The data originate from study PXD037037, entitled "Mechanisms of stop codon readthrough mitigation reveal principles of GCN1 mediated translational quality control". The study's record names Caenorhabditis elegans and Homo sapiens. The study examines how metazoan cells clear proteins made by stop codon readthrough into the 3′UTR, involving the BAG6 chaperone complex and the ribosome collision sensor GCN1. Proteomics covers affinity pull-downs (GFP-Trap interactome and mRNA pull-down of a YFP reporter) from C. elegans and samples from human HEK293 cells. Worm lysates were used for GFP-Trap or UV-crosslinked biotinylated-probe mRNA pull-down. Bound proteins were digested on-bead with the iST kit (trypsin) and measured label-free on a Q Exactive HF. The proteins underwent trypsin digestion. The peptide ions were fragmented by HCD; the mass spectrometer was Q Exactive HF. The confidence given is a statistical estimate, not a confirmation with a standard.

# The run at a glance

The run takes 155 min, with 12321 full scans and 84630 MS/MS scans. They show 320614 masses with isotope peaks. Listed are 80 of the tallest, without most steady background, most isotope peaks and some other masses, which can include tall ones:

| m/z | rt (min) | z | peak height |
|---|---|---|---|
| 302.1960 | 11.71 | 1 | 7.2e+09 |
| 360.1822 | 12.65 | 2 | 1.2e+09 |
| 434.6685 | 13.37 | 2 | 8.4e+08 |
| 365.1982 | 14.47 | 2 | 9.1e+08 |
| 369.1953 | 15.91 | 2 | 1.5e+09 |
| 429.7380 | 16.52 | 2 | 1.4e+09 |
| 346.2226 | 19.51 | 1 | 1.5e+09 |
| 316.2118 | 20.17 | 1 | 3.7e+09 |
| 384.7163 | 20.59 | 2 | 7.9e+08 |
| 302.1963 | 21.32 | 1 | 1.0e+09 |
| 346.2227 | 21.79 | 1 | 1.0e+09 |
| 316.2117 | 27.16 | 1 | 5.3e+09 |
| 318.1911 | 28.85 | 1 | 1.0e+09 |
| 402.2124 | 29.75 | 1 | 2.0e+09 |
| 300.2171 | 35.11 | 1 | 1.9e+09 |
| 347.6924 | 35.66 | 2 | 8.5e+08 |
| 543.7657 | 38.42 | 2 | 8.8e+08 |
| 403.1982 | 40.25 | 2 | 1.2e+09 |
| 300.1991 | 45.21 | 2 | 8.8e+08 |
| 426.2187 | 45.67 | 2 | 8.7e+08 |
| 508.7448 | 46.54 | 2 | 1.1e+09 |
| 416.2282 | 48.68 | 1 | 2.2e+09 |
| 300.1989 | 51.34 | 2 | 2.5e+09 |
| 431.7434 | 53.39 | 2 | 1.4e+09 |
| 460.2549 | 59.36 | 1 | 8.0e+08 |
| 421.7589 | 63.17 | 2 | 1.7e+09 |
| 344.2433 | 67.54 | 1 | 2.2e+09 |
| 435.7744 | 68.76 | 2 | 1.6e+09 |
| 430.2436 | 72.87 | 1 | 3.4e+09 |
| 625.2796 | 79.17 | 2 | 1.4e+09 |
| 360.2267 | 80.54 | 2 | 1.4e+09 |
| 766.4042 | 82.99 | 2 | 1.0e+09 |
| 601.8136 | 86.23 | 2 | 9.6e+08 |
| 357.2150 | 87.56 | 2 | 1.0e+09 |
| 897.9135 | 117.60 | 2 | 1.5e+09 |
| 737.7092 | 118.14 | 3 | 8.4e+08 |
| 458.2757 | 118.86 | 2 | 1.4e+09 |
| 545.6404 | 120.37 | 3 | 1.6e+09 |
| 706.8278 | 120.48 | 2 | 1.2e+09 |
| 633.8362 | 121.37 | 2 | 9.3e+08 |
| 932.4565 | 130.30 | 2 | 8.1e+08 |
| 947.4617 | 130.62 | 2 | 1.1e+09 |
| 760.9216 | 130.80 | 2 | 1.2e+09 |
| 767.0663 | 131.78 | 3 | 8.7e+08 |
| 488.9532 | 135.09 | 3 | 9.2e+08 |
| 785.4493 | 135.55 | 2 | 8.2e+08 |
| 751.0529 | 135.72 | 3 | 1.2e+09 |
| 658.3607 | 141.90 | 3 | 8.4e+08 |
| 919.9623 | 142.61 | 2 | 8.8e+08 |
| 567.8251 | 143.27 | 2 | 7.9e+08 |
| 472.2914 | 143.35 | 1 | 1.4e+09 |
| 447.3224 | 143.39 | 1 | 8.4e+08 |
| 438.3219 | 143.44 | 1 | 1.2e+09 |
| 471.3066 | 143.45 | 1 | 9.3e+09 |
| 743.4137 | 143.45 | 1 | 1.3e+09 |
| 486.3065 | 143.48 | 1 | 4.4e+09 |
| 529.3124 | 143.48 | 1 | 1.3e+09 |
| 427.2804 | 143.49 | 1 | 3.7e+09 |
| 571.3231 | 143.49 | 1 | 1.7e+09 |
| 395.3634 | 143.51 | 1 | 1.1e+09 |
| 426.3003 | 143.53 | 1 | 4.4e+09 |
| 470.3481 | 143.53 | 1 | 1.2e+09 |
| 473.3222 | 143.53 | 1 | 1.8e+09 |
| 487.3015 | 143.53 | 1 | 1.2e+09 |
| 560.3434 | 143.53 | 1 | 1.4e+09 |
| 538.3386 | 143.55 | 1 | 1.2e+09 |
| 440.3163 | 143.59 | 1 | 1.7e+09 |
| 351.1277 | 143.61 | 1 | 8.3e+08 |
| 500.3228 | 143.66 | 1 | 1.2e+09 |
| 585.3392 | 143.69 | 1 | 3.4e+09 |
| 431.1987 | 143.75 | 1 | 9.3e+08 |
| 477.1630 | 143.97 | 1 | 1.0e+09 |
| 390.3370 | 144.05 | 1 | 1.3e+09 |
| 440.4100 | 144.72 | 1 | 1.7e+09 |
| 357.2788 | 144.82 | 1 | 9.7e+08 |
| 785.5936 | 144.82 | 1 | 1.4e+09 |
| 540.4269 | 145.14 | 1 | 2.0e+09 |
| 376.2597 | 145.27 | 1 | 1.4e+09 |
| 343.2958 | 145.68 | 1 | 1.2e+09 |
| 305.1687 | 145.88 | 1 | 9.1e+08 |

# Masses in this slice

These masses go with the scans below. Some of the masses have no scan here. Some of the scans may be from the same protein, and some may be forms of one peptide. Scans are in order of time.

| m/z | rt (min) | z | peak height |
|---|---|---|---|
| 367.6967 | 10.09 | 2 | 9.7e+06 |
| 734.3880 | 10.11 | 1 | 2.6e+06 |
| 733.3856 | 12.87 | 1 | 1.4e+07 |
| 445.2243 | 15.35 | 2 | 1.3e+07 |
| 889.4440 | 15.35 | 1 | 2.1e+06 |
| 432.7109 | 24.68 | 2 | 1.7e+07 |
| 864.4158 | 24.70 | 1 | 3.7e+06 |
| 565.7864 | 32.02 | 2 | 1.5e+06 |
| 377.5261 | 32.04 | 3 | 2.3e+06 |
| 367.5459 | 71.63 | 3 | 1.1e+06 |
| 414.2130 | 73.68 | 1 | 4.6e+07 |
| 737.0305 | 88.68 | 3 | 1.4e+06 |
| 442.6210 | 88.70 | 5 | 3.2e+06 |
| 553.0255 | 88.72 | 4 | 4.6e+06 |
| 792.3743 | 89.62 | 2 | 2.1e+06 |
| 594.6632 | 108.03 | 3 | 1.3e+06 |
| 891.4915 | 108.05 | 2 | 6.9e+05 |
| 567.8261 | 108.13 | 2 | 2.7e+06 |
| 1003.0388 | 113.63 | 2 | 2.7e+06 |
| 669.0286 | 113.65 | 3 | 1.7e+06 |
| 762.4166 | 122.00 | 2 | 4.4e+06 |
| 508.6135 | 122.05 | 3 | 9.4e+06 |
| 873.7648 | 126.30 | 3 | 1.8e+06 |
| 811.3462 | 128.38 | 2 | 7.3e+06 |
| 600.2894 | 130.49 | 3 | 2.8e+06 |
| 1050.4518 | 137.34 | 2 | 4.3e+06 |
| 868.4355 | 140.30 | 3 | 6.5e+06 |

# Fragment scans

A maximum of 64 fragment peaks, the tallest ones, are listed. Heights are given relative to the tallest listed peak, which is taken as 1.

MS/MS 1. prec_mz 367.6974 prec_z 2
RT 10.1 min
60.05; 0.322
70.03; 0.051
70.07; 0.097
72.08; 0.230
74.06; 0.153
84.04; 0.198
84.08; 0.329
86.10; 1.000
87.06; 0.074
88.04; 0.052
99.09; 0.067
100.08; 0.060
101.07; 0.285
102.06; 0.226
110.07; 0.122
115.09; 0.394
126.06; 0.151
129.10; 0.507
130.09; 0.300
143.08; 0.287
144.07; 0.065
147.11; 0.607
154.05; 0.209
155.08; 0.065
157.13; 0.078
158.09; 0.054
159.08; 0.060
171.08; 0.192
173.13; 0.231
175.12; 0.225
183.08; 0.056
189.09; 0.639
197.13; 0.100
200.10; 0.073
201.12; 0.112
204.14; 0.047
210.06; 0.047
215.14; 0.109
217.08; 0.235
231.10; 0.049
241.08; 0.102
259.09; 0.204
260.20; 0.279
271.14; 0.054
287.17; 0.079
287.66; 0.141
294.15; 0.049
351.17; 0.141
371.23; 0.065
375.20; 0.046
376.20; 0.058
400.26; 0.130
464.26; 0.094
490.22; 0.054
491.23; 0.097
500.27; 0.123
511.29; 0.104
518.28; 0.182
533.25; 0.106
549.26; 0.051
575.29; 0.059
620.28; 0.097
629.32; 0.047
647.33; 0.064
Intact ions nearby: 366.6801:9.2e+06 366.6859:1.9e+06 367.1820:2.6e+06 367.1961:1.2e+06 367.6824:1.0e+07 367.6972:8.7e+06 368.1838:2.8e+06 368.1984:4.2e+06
Top hit: AAQLGM(+15.99)K
Est. probability: 99%
Annotation:
ion	m/z
immonium L/I	86.10
y1	147.11
y1-H2O	129.10
a2	115.09
immonium K-NH3	84.08
y1-NH3	130.09
b2	143.08
immonium Q	101.07
immonium Q-NH3	84.04
y3	351.17
y4-CH4SO	400.26
y4	464.26
y3-CH4SO	287.17
y5-NH3	575.29
b3	271.14
y2	294.15

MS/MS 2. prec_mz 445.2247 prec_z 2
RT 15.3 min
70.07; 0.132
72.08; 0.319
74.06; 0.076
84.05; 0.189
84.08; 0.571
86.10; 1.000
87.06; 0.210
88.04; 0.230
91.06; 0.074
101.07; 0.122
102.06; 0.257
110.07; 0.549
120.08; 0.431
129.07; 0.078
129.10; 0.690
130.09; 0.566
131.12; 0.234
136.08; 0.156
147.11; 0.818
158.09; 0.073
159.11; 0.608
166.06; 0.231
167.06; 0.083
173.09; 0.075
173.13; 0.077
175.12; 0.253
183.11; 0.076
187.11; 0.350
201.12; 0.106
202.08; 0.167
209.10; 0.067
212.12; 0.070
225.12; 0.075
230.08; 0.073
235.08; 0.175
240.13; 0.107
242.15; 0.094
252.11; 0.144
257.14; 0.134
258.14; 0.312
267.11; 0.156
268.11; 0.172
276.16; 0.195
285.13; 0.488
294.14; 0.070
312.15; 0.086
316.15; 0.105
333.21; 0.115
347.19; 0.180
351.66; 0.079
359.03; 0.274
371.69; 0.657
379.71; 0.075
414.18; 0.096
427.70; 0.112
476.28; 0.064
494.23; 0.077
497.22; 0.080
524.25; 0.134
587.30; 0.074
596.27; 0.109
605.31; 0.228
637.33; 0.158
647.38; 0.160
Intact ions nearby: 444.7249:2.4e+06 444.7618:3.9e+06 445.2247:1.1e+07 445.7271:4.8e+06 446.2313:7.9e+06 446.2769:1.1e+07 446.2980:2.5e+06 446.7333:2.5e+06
Top hit: FHETVEK
Est. probability: 99%
Annotation:
ion	m/z
y1	147.11
y1-H2O	129.10
y6^2	371.69
immonium K-NH3	84.08
y1-NH3	130.09
immonium H	110.07
b2	285.13
immonium F	120.08
immonium V	72.08
y2-H2O	258.14
immonium E	102.06
y5	605.31
y2	276.16
immonium E-H2O	84.05
a2	257.14
b3	414.18
b4-H2O	497.22
immonium T	74.06
y5-H2O	587.30
y4	476.28

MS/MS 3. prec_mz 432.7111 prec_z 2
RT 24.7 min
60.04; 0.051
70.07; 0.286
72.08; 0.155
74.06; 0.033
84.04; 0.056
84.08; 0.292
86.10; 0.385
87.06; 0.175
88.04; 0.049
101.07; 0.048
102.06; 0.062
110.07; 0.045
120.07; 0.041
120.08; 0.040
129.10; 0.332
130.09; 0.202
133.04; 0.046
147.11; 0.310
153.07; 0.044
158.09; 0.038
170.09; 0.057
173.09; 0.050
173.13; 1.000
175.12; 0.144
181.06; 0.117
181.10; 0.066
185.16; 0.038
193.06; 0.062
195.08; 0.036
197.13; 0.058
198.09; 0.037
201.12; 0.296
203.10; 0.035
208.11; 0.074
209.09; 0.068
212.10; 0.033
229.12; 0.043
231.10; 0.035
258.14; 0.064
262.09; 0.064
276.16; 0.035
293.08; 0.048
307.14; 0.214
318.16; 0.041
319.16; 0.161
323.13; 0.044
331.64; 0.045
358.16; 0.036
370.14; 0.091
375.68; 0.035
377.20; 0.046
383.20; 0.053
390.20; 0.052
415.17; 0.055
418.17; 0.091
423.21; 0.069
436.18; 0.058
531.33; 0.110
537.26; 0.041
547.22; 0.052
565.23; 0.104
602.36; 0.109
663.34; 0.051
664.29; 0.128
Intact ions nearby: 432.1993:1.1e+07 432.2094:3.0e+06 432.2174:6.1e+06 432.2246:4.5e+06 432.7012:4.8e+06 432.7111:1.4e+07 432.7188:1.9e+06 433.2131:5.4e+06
Top hit: SLVEEC(+57.02)K
Est. probability: 99%
Annotation:
ion	m/z
a2	173.13
immonium L/I	86.10
y1-H2O	129.10
y1	147.11
b2	201.12
immonium K-NH3	84.08
y2	307.14
y1-NH3	130.09
immonium V	72.08
y5	664.29
y4	565.23
y3-H2O	418.17
immonium E	102.06
y3	436.18
immonium E-H2O	84.04
y4-H2O	547.22
a1	60.04
immonium C(cam)	133.04
int(VE)	229.12
int(VEE)	358.16

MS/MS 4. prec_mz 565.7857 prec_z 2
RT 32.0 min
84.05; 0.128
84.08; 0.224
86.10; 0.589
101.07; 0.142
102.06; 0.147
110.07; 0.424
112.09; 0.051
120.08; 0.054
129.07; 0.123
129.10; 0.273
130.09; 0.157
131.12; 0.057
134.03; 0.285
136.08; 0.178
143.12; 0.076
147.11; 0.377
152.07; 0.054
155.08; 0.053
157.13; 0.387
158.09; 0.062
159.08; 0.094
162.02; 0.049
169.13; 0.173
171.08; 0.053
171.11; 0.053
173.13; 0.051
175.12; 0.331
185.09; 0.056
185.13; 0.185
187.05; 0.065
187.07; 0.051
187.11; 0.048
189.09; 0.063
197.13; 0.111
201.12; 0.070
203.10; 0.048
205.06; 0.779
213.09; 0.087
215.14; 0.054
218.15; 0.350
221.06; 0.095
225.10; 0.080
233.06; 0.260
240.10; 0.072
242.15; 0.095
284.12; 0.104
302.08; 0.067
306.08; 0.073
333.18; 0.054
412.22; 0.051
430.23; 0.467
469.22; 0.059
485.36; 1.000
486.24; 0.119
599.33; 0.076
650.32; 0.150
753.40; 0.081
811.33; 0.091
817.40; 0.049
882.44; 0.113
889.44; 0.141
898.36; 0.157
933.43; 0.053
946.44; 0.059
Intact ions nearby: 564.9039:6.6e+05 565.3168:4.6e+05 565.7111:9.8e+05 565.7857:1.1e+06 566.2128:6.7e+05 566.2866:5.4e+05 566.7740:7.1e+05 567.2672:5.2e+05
Top hit: AIEAM(+15.99)ISSHR
Est. probability: 99%
Annotation:
ion	m/z
immonium L/I	86.10
immonium H	110.07
a2	157.13
y1	175.12
b2	185.13
immonium E	102.06
immonium E-H2O	84.05
y4	486.24
y8-CH4SO	882.44
y7-CH4SO	753.40
y5	599.33
y1-NH3	158.09
y8	946.44
y4-NH3	469.22
immonium R-NH3	112.09
y7	817.40

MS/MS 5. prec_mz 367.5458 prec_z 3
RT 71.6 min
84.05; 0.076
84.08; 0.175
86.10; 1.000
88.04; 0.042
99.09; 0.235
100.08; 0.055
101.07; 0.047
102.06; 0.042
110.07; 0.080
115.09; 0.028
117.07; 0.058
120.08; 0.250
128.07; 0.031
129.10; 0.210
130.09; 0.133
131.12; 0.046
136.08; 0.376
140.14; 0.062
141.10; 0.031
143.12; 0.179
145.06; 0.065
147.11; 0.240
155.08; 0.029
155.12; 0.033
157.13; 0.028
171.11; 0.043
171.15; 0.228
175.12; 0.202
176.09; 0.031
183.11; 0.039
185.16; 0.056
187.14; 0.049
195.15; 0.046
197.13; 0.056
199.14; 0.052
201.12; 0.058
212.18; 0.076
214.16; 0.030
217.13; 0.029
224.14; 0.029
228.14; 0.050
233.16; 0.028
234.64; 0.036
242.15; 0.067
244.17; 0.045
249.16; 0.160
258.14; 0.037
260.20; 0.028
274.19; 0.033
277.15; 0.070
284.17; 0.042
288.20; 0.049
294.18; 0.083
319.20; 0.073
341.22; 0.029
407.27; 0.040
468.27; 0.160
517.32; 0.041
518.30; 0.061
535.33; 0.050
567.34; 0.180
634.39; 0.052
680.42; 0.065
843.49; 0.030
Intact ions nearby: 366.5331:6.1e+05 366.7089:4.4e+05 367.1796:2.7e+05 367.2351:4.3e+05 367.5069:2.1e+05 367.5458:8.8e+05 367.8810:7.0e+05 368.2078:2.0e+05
Top hit: SGLYLVGHVR
Est. probability: 99%
Annotation:
ion	m/z
immonium L/I	86.10
immonium Y	136.08
y1	175.12
y5	567.34
y4	468.27
immonium H	110.07
b2	145.06
y6	680.42
a2	117.07
y5^2	284.17
b3	258.14
y4^2	234.64
y2	274.19
y7	843.49

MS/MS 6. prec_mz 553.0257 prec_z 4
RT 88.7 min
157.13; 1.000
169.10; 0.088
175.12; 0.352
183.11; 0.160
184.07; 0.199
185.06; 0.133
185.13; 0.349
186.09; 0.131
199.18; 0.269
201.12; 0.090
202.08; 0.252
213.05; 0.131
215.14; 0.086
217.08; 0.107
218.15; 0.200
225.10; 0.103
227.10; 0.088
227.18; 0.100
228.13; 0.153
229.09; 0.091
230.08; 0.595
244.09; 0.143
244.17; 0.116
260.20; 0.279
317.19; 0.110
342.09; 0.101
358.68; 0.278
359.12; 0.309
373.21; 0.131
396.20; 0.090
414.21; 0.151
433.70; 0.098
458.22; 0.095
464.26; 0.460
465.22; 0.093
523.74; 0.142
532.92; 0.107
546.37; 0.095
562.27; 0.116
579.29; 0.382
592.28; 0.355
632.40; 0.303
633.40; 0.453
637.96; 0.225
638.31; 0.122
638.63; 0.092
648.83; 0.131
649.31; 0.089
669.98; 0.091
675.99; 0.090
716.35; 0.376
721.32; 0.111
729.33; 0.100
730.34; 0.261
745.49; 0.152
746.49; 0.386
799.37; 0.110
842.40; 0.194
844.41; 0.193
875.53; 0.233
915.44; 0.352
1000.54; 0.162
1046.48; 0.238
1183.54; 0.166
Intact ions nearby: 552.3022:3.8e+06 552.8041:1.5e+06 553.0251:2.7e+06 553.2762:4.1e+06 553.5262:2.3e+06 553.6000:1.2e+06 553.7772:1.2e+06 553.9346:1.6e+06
Top hit: ALLNNSHYLHMAQHDFAAR
Est. probability: 99%
Annotation:
ion	m/z
a2	157.13
y4	464.26
y5	579.29
y6	716.35
y10^2	592.28
y8	915.44
y1	175.12
b2	185.13
y6^2	358.68
int(LL-CO)	199.18
y12^2	730.34
int(NS)	202.08
y9	1046.48
y16^3	637.96
int(NS-H2O)	184.07
y14^2	842.40
y7	844.41
y10	1183.54
int(LN)	228.13
y9^2	523.74
y5-NH3	562.27
y3	317.19
y13^3	532.92
int(SH)	225.10
int(LL)	227.18
y8^2	458.22
int(NN)	229.09

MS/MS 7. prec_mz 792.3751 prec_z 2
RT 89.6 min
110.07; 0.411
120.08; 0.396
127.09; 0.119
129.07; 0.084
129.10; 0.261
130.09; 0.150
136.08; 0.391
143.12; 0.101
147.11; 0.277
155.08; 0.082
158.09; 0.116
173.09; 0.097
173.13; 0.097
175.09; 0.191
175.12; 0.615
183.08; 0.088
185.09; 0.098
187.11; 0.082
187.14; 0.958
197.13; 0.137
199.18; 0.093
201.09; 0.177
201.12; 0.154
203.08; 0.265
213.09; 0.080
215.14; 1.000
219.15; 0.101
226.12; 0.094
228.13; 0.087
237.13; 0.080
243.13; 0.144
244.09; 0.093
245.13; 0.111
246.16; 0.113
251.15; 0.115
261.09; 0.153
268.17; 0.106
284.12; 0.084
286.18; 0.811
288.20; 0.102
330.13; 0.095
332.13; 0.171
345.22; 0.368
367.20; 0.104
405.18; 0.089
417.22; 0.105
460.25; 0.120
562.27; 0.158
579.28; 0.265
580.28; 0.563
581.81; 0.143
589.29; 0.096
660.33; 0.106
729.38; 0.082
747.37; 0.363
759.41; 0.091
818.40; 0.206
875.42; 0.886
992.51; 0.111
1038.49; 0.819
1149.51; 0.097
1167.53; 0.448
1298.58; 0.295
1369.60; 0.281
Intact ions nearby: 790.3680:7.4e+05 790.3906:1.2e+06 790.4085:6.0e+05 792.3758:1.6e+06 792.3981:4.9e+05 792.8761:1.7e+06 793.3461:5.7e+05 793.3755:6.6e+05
Top hit: TLAMEYGASAEDVAR
Est. probability: 99%
Annotation:
ion	m/z
b2	215.14
a2	187.14
y9	875.42
y10	1038.49
b3	286.18
y1	175.12
y11	1167.53
immonium Y	136.08
y3	345.22
y7	747.37
y12	1298.58
y13	1369.60
int(AM)	203.08
y8	818.40
int(AM-CO)	175.09
int(AE)	201.09
int(AME)	332.13
int(ME)	261.09
b2-H2O	197.13
y4	460.25
y1-NH3	158.09
y2	246.16
y6	660.33
b3-H2O	268.17
b4	417.22
y11-H2O	1149.51
int(AE-CO)	173.09
y5	589.29
int(AE-H2O)	183.08
int(GA)	129.07

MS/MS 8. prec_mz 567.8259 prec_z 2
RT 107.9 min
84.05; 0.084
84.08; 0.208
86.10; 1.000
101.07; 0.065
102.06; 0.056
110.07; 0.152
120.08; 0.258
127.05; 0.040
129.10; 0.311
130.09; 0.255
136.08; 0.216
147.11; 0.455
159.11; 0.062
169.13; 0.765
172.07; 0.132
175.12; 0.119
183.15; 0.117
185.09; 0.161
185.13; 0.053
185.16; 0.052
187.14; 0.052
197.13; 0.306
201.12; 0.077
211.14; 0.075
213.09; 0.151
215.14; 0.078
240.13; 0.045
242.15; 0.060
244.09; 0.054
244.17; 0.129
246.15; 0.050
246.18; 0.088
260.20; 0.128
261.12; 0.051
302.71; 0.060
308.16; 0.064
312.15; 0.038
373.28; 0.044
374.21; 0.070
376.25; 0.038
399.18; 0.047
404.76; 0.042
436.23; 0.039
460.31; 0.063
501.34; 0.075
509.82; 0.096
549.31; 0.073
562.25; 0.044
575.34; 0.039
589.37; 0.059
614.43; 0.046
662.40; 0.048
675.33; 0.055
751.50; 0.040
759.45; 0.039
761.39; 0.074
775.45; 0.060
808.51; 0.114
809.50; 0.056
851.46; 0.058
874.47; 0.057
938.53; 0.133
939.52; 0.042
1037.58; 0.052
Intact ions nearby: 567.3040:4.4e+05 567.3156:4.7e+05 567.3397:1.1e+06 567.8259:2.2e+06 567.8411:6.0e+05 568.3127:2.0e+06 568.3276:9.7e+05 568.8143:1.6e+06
Top hit: PVYSLDTIVK
Est. probability: 99%
Annotation:
ion	m/z
immonium L/I	86.10
a2	169.13
y1	147.11
y1-H2O	129.10
b2	197.13
y1-NH3	130.09
immonium Y	136.08
immonium K-NH3	84.08
y8	938.53
y2	246.18
int(TI)	215.14
int(SL)	201.12
y4	460.31
y7	775.45
b6	675.33
int(TI-CO)	187.14
y9	1037.58
y5	575.34

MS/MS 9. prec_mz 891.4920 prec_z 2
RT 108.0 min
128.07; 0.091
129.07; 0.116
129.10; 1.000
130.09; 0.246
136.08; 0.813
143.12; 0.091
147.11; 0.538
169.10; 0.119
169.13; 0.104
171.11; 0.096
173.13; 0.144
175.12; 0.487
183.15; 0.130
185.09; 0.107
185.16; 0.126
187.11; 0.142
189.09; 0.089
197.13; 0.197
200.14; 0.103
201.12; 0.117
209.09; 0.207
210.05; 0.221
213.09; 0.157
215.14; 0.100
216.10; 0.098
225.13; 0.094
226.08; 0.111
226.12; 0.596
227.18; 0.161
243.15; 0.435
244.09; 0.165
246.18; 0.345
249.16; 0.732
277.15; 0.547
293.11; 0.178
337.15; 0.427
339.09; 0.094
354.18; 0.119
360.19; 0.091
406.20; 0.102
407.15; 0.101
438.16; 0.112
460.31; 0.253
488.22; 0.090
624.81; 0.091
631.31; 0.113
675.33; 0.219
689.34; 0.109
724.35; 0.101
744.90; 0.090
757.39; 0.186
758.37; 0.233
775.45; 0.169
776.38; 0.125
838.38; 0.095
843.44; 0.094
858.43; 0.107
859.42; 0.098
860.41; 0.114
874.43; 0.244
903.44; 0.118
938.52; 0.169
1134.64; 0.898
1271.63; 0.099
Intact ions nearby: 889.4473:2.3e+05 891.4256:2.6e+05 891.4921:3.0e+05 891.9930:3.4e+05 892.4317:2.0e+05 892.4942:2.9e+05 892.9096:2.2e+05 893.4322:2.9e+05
Against scan 8, the neutral mass is about 647.33 Da heavier. The peaks in common include scan 8's y1, y2, y4, y7 and y8.
Top hit: LYENKPVYSLDTIVK
Est. probability: 99%
Annotation:
ion	m/z
y1-H2O	129.10
y10	1134.64
immonium Y	136.08
a2	249.16
b2	277.15
y1	147.11
y2	246.18
y4	460.31
y1-NH3	130.09
int(PVYSLD)	675.33
y7	775.45
y8	938.52
b5-NH3	631.31
b3	406.20
int(YEN)	407.15
int(PVY)	360.19
y13-NH3^2	744.90

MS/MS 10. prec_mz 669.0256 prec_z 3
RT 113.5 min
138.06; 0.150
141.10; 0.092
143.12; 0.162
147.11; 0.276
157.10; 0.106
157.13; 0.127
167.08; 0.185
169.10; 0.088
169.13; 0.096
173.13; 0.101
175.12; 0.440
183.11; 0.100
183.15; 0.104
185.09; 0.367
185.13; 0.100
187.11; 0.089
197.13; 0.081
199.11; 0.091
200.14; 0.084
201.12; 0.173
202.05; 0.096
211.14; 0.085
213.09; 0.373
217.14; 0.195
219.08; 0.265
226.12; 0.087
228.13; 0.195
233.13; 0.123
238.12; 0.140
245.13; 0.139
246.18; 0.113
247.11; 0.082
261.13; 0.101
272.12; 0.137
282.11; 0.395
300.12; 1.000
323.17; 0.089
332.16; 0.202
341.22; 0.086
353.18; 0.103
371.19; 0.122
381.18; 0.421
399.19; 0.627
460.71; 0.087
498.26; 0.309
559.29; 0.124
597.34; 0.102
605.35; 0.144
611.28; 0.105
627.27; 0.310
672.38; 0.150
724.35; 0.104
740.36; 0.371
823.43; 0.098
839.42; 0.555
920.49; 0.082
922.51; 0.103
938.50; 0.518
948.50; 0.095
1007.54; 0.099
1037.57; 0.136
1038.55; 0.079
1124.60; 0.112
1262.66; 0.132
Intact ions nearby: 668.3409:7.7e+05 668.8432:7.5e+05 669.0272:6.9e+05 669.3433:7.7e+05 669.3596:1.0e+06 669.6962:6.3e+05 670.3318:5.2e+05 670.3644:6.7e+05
Top hit: AM(+15.99)ILNLAPSASSNATTTVVK
Est. probability: 90%
Annotation:
ion	m/z
y1	147.11
b2	219.08
b3	332.16
b6	672.38
y13	1262.66
b5	559.29
y2	246.18
y3^2	173.13
y10	1007.54
b8-NH3	823.43
y9	920.49

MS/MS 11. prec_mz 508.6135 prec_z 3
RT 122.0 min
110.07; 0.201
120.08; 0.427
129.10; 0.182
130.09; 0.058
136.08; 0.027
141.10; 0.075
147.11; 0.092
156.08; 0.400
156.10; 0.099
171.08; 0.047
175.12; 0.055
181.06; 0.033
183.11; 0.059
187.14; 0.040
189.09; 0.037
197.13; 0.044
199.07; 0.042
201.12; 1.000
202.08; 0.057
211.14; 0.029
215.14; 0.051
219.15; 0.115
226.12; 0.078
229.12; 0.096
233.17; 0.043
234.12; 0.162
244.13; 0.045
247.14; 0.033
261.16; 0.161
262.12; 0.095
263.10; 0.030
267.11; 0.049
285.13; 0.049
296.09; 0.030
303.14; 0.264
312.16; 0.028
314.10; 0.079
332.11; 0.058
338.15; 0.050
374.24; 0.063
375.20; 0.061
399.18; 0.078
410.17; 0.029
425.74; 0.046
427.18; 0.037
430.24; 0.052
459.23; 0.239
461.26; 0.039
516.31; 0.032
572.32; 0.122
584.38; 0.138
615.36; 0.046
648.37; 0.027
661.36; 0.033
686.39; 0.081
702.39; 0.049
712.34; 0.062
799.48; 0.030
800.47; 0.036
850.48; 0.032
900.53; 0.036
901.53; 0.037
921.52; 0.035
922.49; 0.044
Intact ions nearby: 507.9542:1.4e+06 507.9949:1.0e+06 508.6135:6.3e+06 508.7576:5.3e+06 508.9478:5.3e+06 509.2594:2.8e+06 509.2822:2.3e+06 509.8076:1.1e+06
Top hit: DINFLAHEPIINK
Est. probability: 99%
Annotation:
ion	m/z
a2	201.12
immonium F	120.08
immonium H	110.07
y1-H2O	129.10
int(NF-CO)	234.12
y2	261.16
y5	584.38
b2	229.12
int(NF)	262.12
y1	147.11
y3	374.24
int(INF)	375.20
y1-NH3	130.09
int(AHE)	338.15
int(HE)	267.11
y7^2	425.74
y2-NH3	244.13
y8^2	461.26
y8	921.52
y7	850.48
int(PI)	211.14
y11^2	648.37
Probably co-isolated: VFFDITIAGKPTGR, charge 3, m/z 507.95; its peaks: y1 175.12, b2 247.14, y4 430.24, y6 615.36, y7 686.39, y8 799.48, y9 900.53

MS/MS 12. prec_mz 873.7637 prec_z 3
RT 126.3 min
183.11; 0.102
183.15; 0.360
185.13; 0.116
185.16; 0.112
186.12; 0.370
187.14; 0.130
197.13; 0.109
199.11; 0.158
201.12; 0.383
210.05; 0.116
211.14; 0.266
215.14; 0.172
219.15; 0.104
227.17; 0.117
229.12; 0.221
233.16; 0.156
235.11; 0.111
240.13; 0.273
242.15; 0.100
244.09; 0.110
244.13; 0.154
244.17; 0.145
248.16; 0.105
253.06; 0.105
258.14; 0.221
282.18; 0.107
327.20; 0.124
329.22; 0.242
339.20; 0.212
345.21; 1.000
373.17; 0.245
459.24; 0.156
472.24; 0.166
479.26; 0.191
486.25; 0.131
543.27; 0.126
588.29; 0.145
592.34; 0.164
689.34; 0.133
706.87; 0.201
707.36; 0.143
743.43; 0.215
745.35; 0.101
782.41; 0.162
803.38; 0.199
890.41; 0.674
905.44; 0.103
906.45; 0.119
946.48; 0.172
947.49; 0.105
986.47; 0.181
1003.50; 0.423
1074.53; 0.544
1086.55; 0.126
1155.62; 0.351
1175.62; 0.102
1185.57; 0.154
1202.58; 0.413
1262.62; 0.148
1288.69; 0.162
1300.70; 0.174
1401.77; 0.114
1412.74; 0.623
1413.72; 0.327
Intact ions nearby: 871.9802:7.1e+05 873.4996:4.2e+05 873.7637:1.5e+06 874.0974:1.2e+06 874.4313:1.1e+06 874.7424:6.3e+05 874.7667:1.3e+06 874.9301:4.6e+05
Top hit: ISGVEVAM(+15.99)TSSEPIQALSNTEFHR
Est. probability: 99%
Annotation:
ion	m/z
y7	890.41
y12	1412.74
y9	1074.53
y8	1003.50
y10	1202.58
b2	201.12
b3-H2O	240.13
int(SGVE)	373.17
b3	258.14
b4-H2O	339.20
y12^2	706.87
b8	803.38
y8-NH3	986.47
y3	459.24
int(SGV)	244.13
y10-NH3	1185.57
y4	588.29
y5	689.34
b5	486.25
b2-H2O	183.11

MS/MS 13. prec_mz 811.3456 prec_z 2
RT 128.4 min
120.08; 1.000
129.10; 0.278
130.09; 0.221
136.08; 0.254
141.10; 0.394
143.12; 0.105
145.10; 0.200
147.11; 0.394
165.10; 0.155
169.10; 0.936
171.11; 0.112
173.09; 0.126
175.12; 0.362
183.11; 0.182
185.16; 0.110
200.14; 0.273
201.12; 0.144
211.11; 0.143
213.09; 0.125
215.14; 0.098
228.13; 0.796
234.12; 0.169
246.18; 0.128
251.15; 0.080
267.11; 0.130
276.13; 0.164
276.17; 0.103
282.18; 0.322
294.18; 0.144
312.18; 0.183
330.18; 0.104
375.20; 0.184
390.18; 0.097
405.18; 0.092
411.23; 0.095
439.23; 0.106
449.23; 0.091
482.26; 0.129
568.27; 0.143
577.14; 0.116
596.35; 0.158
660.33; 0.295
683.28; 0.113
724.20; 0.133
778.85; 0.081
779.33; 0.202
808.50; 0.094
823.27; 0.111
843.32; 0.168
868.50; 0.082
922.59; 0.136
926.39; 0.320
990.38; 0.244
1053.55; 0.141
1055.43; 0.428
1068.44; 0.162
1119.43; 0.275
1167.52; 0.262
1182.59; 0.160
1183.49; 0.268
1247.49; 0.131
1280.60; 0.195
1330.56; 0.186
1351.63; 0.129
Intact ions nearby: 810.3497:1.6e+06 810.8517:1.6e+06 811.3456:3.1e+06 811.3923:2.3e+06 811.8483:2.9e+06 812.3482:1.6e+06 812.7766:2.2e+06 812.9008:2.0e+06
Top hit: INFQEFC(+57.02)EM(+15.99)MTR
Est. probability: 65%
Also possible: INFQEFC(+57.02)EMM(+15.99)TR - 30%
Annotation, taking the likeliest candidate:
ion	m/z
immonium F	120.08
b2	228.13
y8-CH4SO	1055.43
y1	175.12
y7-CH4SO	926.39
y8	1119.43
a2	200.14
y9-CH4SO	1183.49
y7	990.38
y10-CH4SO	1330.56
b3	375.20
y6	843.32
b8	1068.44
b2-NH3	211.11
y9	1247.49
y5	683.28
y2	276.17
int(NFQ)	390.18
int(FQE)	405.18

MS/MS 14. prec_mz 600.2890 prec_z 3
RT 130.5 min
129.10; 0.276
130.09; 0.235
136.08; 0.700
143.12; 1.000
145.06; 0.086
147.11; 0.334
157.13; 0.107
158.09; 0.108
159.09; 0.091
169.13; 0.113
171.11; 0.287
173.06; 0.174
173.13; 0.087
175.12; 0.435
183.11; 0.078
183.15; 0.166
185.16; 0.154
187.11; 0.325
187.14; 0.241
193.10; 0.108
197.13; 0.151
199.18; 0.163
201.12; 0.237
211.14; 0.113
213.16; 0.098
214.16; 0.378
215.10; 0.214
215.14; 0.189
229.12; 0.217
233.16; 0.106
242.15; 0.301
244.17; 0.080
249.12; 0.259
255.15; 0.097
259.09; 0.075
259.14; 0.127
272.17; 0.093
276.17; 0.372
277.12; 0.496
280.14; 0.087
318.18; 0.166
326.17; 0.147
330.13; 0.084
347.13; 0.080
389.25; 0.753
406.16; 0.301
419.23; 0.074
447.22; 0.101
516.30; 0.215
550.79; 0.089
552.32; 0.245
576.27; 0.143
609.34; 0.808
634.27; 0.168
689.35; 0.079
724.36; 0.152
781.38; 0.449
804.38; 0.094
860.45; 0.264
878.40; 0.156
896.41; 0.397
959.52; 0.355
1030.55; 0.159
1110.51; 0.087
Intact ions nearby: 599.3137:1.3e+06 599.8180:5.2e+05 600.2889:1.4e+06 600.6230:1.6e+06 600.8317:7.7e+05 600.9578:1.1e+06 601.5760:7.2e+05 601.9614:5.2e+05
Top hit: AVFEELDVDGDGYITR
Est. probability: 99%
Annotation:
ion	m/z
a2	143.12
y5	609.34
y3	389.25
immonium Y	136.08
int(FE)	277.12
y7	781.38
y1	175.12
y8	896.41
y2	276.17
int(DV-CO)	187.11
int(FEE)	406.16
b2	171.11
int(FE-CO)	249.12
y4	552.32
int(IT-CO)	187.14
int(LD-CO)	201.12
int(LD)	229.12
int(DV)	215.10
int(IT)	215.14
int(DG)	173.06
b3	318.18
y8-H2O	878.40
y6	724.36
int(IT-H2O)	197.13
b5	576.27
y2-NH3	259.14
y1-NH3	158.09
b4	447.22
b7	804.38
y10	1110.51
int(DG-CO)	145.06
int(DVD)	330.13
b6	689.35
int(EE)	259.09
a4	419.23

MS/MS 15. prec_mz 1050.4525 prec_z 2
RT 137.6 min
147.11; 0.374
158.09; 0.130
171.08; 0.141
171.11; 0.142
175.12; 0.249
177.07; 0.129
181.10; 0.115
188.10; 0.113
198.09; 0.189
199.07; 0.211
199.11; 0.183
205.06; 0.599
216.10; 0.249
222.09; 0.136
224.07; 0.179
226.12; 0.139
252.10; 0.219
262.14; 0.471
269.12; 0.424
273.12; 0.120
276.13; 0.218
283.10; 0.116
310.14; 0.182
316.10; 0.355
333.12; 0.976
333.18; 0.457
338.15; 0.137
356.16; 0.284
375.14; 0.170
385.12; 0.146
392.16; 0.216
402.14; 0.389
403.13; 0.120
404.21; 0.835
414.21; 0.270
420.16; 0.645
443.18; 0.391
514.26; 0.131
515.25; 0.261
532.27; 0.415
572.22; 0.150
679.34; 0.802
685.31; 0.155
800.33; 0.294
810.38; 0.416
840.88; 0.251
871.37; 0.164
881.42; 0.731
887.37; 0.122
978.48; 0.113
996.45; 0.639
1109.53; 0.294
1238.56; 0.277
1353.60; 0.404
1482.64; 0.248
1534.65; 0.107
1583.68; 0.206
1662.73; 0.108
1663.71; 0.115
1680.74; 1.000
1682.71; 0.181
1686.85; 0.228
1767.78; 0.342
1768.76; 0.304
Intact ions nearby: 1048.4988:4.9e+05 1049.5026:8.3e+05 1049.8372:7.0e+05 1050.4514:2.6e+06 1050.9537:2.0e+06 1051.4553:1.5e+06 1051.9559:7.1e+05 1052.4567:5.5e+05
Top hit: M(+15.99)GQSPTEDELDAMFQAADK
Est. probability: 99%
Annotation:
ion	m/z
y15	1680.74
b3	333.12
y4	404.21
y6	679.34
y8	881.42
b4	420.16
y9	996.45
b2	205.06
y2	262.14
y3	333.18
b3-CH4SO	269.12
y7	810.38
y5	532.27
y12	1353.60
int(PTED)	443.18
b4-H2O	402.14
y1	147.11
b3-NH3	316.10
y16	1767.78
y10	1109.53
b4-CH4SO	356.16
y11	1238.56
y5-NH3	515.25
y15^2	840.88
int(QS)	216.10
y13	1482.64
int(FQ)	276.13
a4	392.16
int(QS-H2O)	198.09
int(PT)	199.11
int(PTEDEL)	685.31
int(PTEDE)	572.22
int(PT-CO)	171.11
y5-H2O	514.26
a2	177.07
int(GQS)	273.12
y15-NH3	1663.71
int(PT-H2O)	181.10
int(QS-CO)	188.10
y15-H2O	1662.73

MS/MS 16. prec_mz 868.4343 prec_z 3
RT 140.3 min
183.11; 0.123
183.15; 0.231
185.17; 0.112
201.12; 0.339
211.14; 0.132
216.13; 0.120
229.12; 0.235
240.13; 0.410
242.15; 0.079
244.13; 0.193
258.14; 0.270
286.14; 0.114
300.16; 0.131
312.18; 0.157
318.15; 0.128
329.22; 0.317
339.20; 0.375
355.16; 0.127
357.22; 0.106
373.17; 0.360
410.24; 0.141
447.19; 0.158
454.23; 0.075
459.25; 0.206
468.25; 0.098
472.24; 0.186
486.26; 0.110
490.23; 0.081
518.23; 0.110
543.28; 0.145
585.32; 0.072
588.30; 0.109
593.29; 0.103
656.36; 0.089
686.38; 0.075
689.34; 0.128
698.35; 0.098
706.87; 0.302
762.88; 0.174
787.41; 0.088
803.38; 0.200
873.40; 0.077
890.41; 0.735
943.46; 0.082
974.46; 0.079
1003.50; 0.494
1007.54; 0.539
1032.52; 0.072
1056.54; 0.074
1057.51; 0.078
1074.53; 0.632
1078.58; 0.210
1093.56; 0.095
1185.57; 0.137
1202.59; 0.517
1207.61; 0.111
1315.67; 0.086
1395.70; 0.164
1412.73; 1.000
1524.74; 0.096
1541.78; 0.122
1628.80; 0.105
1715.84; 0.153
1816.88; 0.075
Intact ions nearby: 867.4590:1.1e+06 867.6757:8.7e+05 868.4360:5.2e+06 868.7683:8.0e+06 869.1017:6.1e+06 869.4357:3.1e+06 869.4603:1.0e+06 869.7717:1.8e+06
Against scan 12, the neutral mass is about 15.99 Da lighter. Shared peaks include scan 12's y3, y5, y7, y8, y9, y10, y12 and y12^2. Moved by the same mass: that scan's b8 to 787.41.
Top hit: ISGVEVAMTSSEPIQALSNTEFHR
Est. probability: 99%
Annotation:
ion	m/z
y12	1412.73
y7	890.41
y9	1074.53
y10	1202.59
y8	1003.50
b3-H2O	240.13
b4-H2O	339.20
int(SGVE)	373.17
b2	201.12
a4	329.22
y12^2	706.87
b3	258.14
int(VE)	229.12
int(PI-CO)	183.15
y3	459.25
y6	803.38
int(SGV)	244.13
y13-NH3^2	762.88
y12-NH3	1395.70
y2	312.18
y15	1715.84
int(PIQA)	410.24
y10-NH3	1185.57
int(PI)	211.14
int(EVA)	300.16
y5	689.34
b2-H2O	183.11
y13	1541.78
int(GVE)	286.14
b5	486.26
b4	357.22
y14	1628.80
y12-NH3^2	698.35
b5-H2O	468.25
y13-NH3	1524.74
b7	656.36
b8	787.41
y11	1315.67
y17^2	974.46
int(IQ)	242.15
y9-NH3	1057.51
y16	1816.88
b6	585.32

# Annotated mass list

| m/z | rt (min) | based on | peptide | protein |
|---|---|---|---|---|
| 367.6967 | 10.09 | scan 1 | AAQLGM(+15.99)K | dld-1 |
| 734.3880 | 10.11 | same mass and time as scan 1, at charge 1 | AAQLGM(+15.99)K | dld-1 |
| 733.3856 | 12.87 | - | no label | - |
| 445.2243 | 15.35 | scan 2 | FHETVEK | lpd-7 |
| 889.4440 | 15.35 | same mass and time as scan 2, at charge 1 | FHETVEK | lpd-7 |
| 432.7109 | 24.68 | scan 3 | SLVEEC(+57.02)K | cpg-2 |
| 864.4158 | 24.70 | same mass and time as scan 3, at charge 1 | SLVEEC(+57.02)K | cpg-2 |
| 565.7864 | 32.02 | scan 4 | AIEAM(+15.99)ISSHR | cand-1 |
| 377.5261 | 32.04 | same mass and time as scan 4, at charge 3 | AIEAM(+15.99)ISSHR | cand-1 |
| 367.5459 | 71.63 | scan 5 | SGLYLVGHVR | Solute carrier family 12 member 9 (O44846) |
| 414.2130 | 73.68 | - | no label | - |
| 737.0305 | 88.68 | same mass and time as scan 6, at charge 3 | ALLNNSHYLHMAQHDFAAR | dld-1 |
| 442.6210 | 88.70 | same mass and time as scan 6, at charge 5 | ALLNNSHYLHMAQHDFAAR | dld-1 |
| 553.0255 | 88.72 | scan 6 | ALLNNSHYLHMAQHDFAAR | dld-1 |
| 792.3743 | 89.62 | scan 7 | TLAMEYGASAEDVAR | dld-1 |
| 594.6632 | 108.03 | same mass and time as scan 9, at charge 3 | LYENKPVYSLDTIVK | lpd-7 |
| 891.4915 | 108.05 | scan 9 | LYENKPVYSLDTIVK | lpd-7 |
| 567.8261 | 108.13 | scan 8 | PVYSLDTIVK | lpd-7 |
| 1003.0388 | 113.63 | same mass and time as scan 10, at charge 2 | AM(+15.99)ILNLAPSASSNATTTVVK | cand-1 |
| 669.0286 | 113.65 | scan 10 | AM(+15.99)ILNLAPSASSNATTTVVK | cand-1 |
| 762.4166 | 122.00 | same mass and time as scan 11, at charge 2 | DINFLAHEPIINK | lpd-7 |
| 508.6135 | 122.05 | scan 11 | DINFLAHEPIINK | lpd-7 |
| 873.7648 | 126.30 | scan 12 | ISGVEVAM(+15.99)TSSEPIQALSNTEFHR | div-1 |
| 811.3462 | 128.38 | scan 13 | INFQEFC(+57.02)EM(+15.99)MTR (site uncertain) | cal-5 |
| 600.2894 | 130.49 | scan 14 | AVFEELDVDGDGYITR | cal-5 |
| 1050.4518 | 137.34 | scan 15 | M(+15.99)GQSPTEDELDAMFQAADK | cal-5 |
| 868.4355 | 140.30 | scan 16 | ISGVEVAMTSSEPIQALSNTEFHR | div-1 |

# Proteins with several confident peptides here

- Scans 1, 6 and 7: 3 peptides of Dihydrolipoyl dehydrogenase, mitochondrial (dld-1, O17953). These scans cover residues 48-54, 78-96 and 453-467 of its 495 residues.
- Scans 2, 8, 9 and 11: 4 peptides of Pescadillo homolog (lpd-7, Q95Y89). These scans cover residues 69-81, 107-121 and 477-483 of its 531 residues.
- Scans 4 and 10: 2 peptides of Cullin-associated NEDD8-dissociated protein 1 (cand-1, G5ED41). These scans cover residues 112-131 and 362-371 of its 1274 residues.
- Scans 13, 14 and 15: 3 peptides of EF-hand domain-containing protein (cal-5, Q18136). These scans cover residues 50-68, 94-109 and 143-154 of its 156 residues.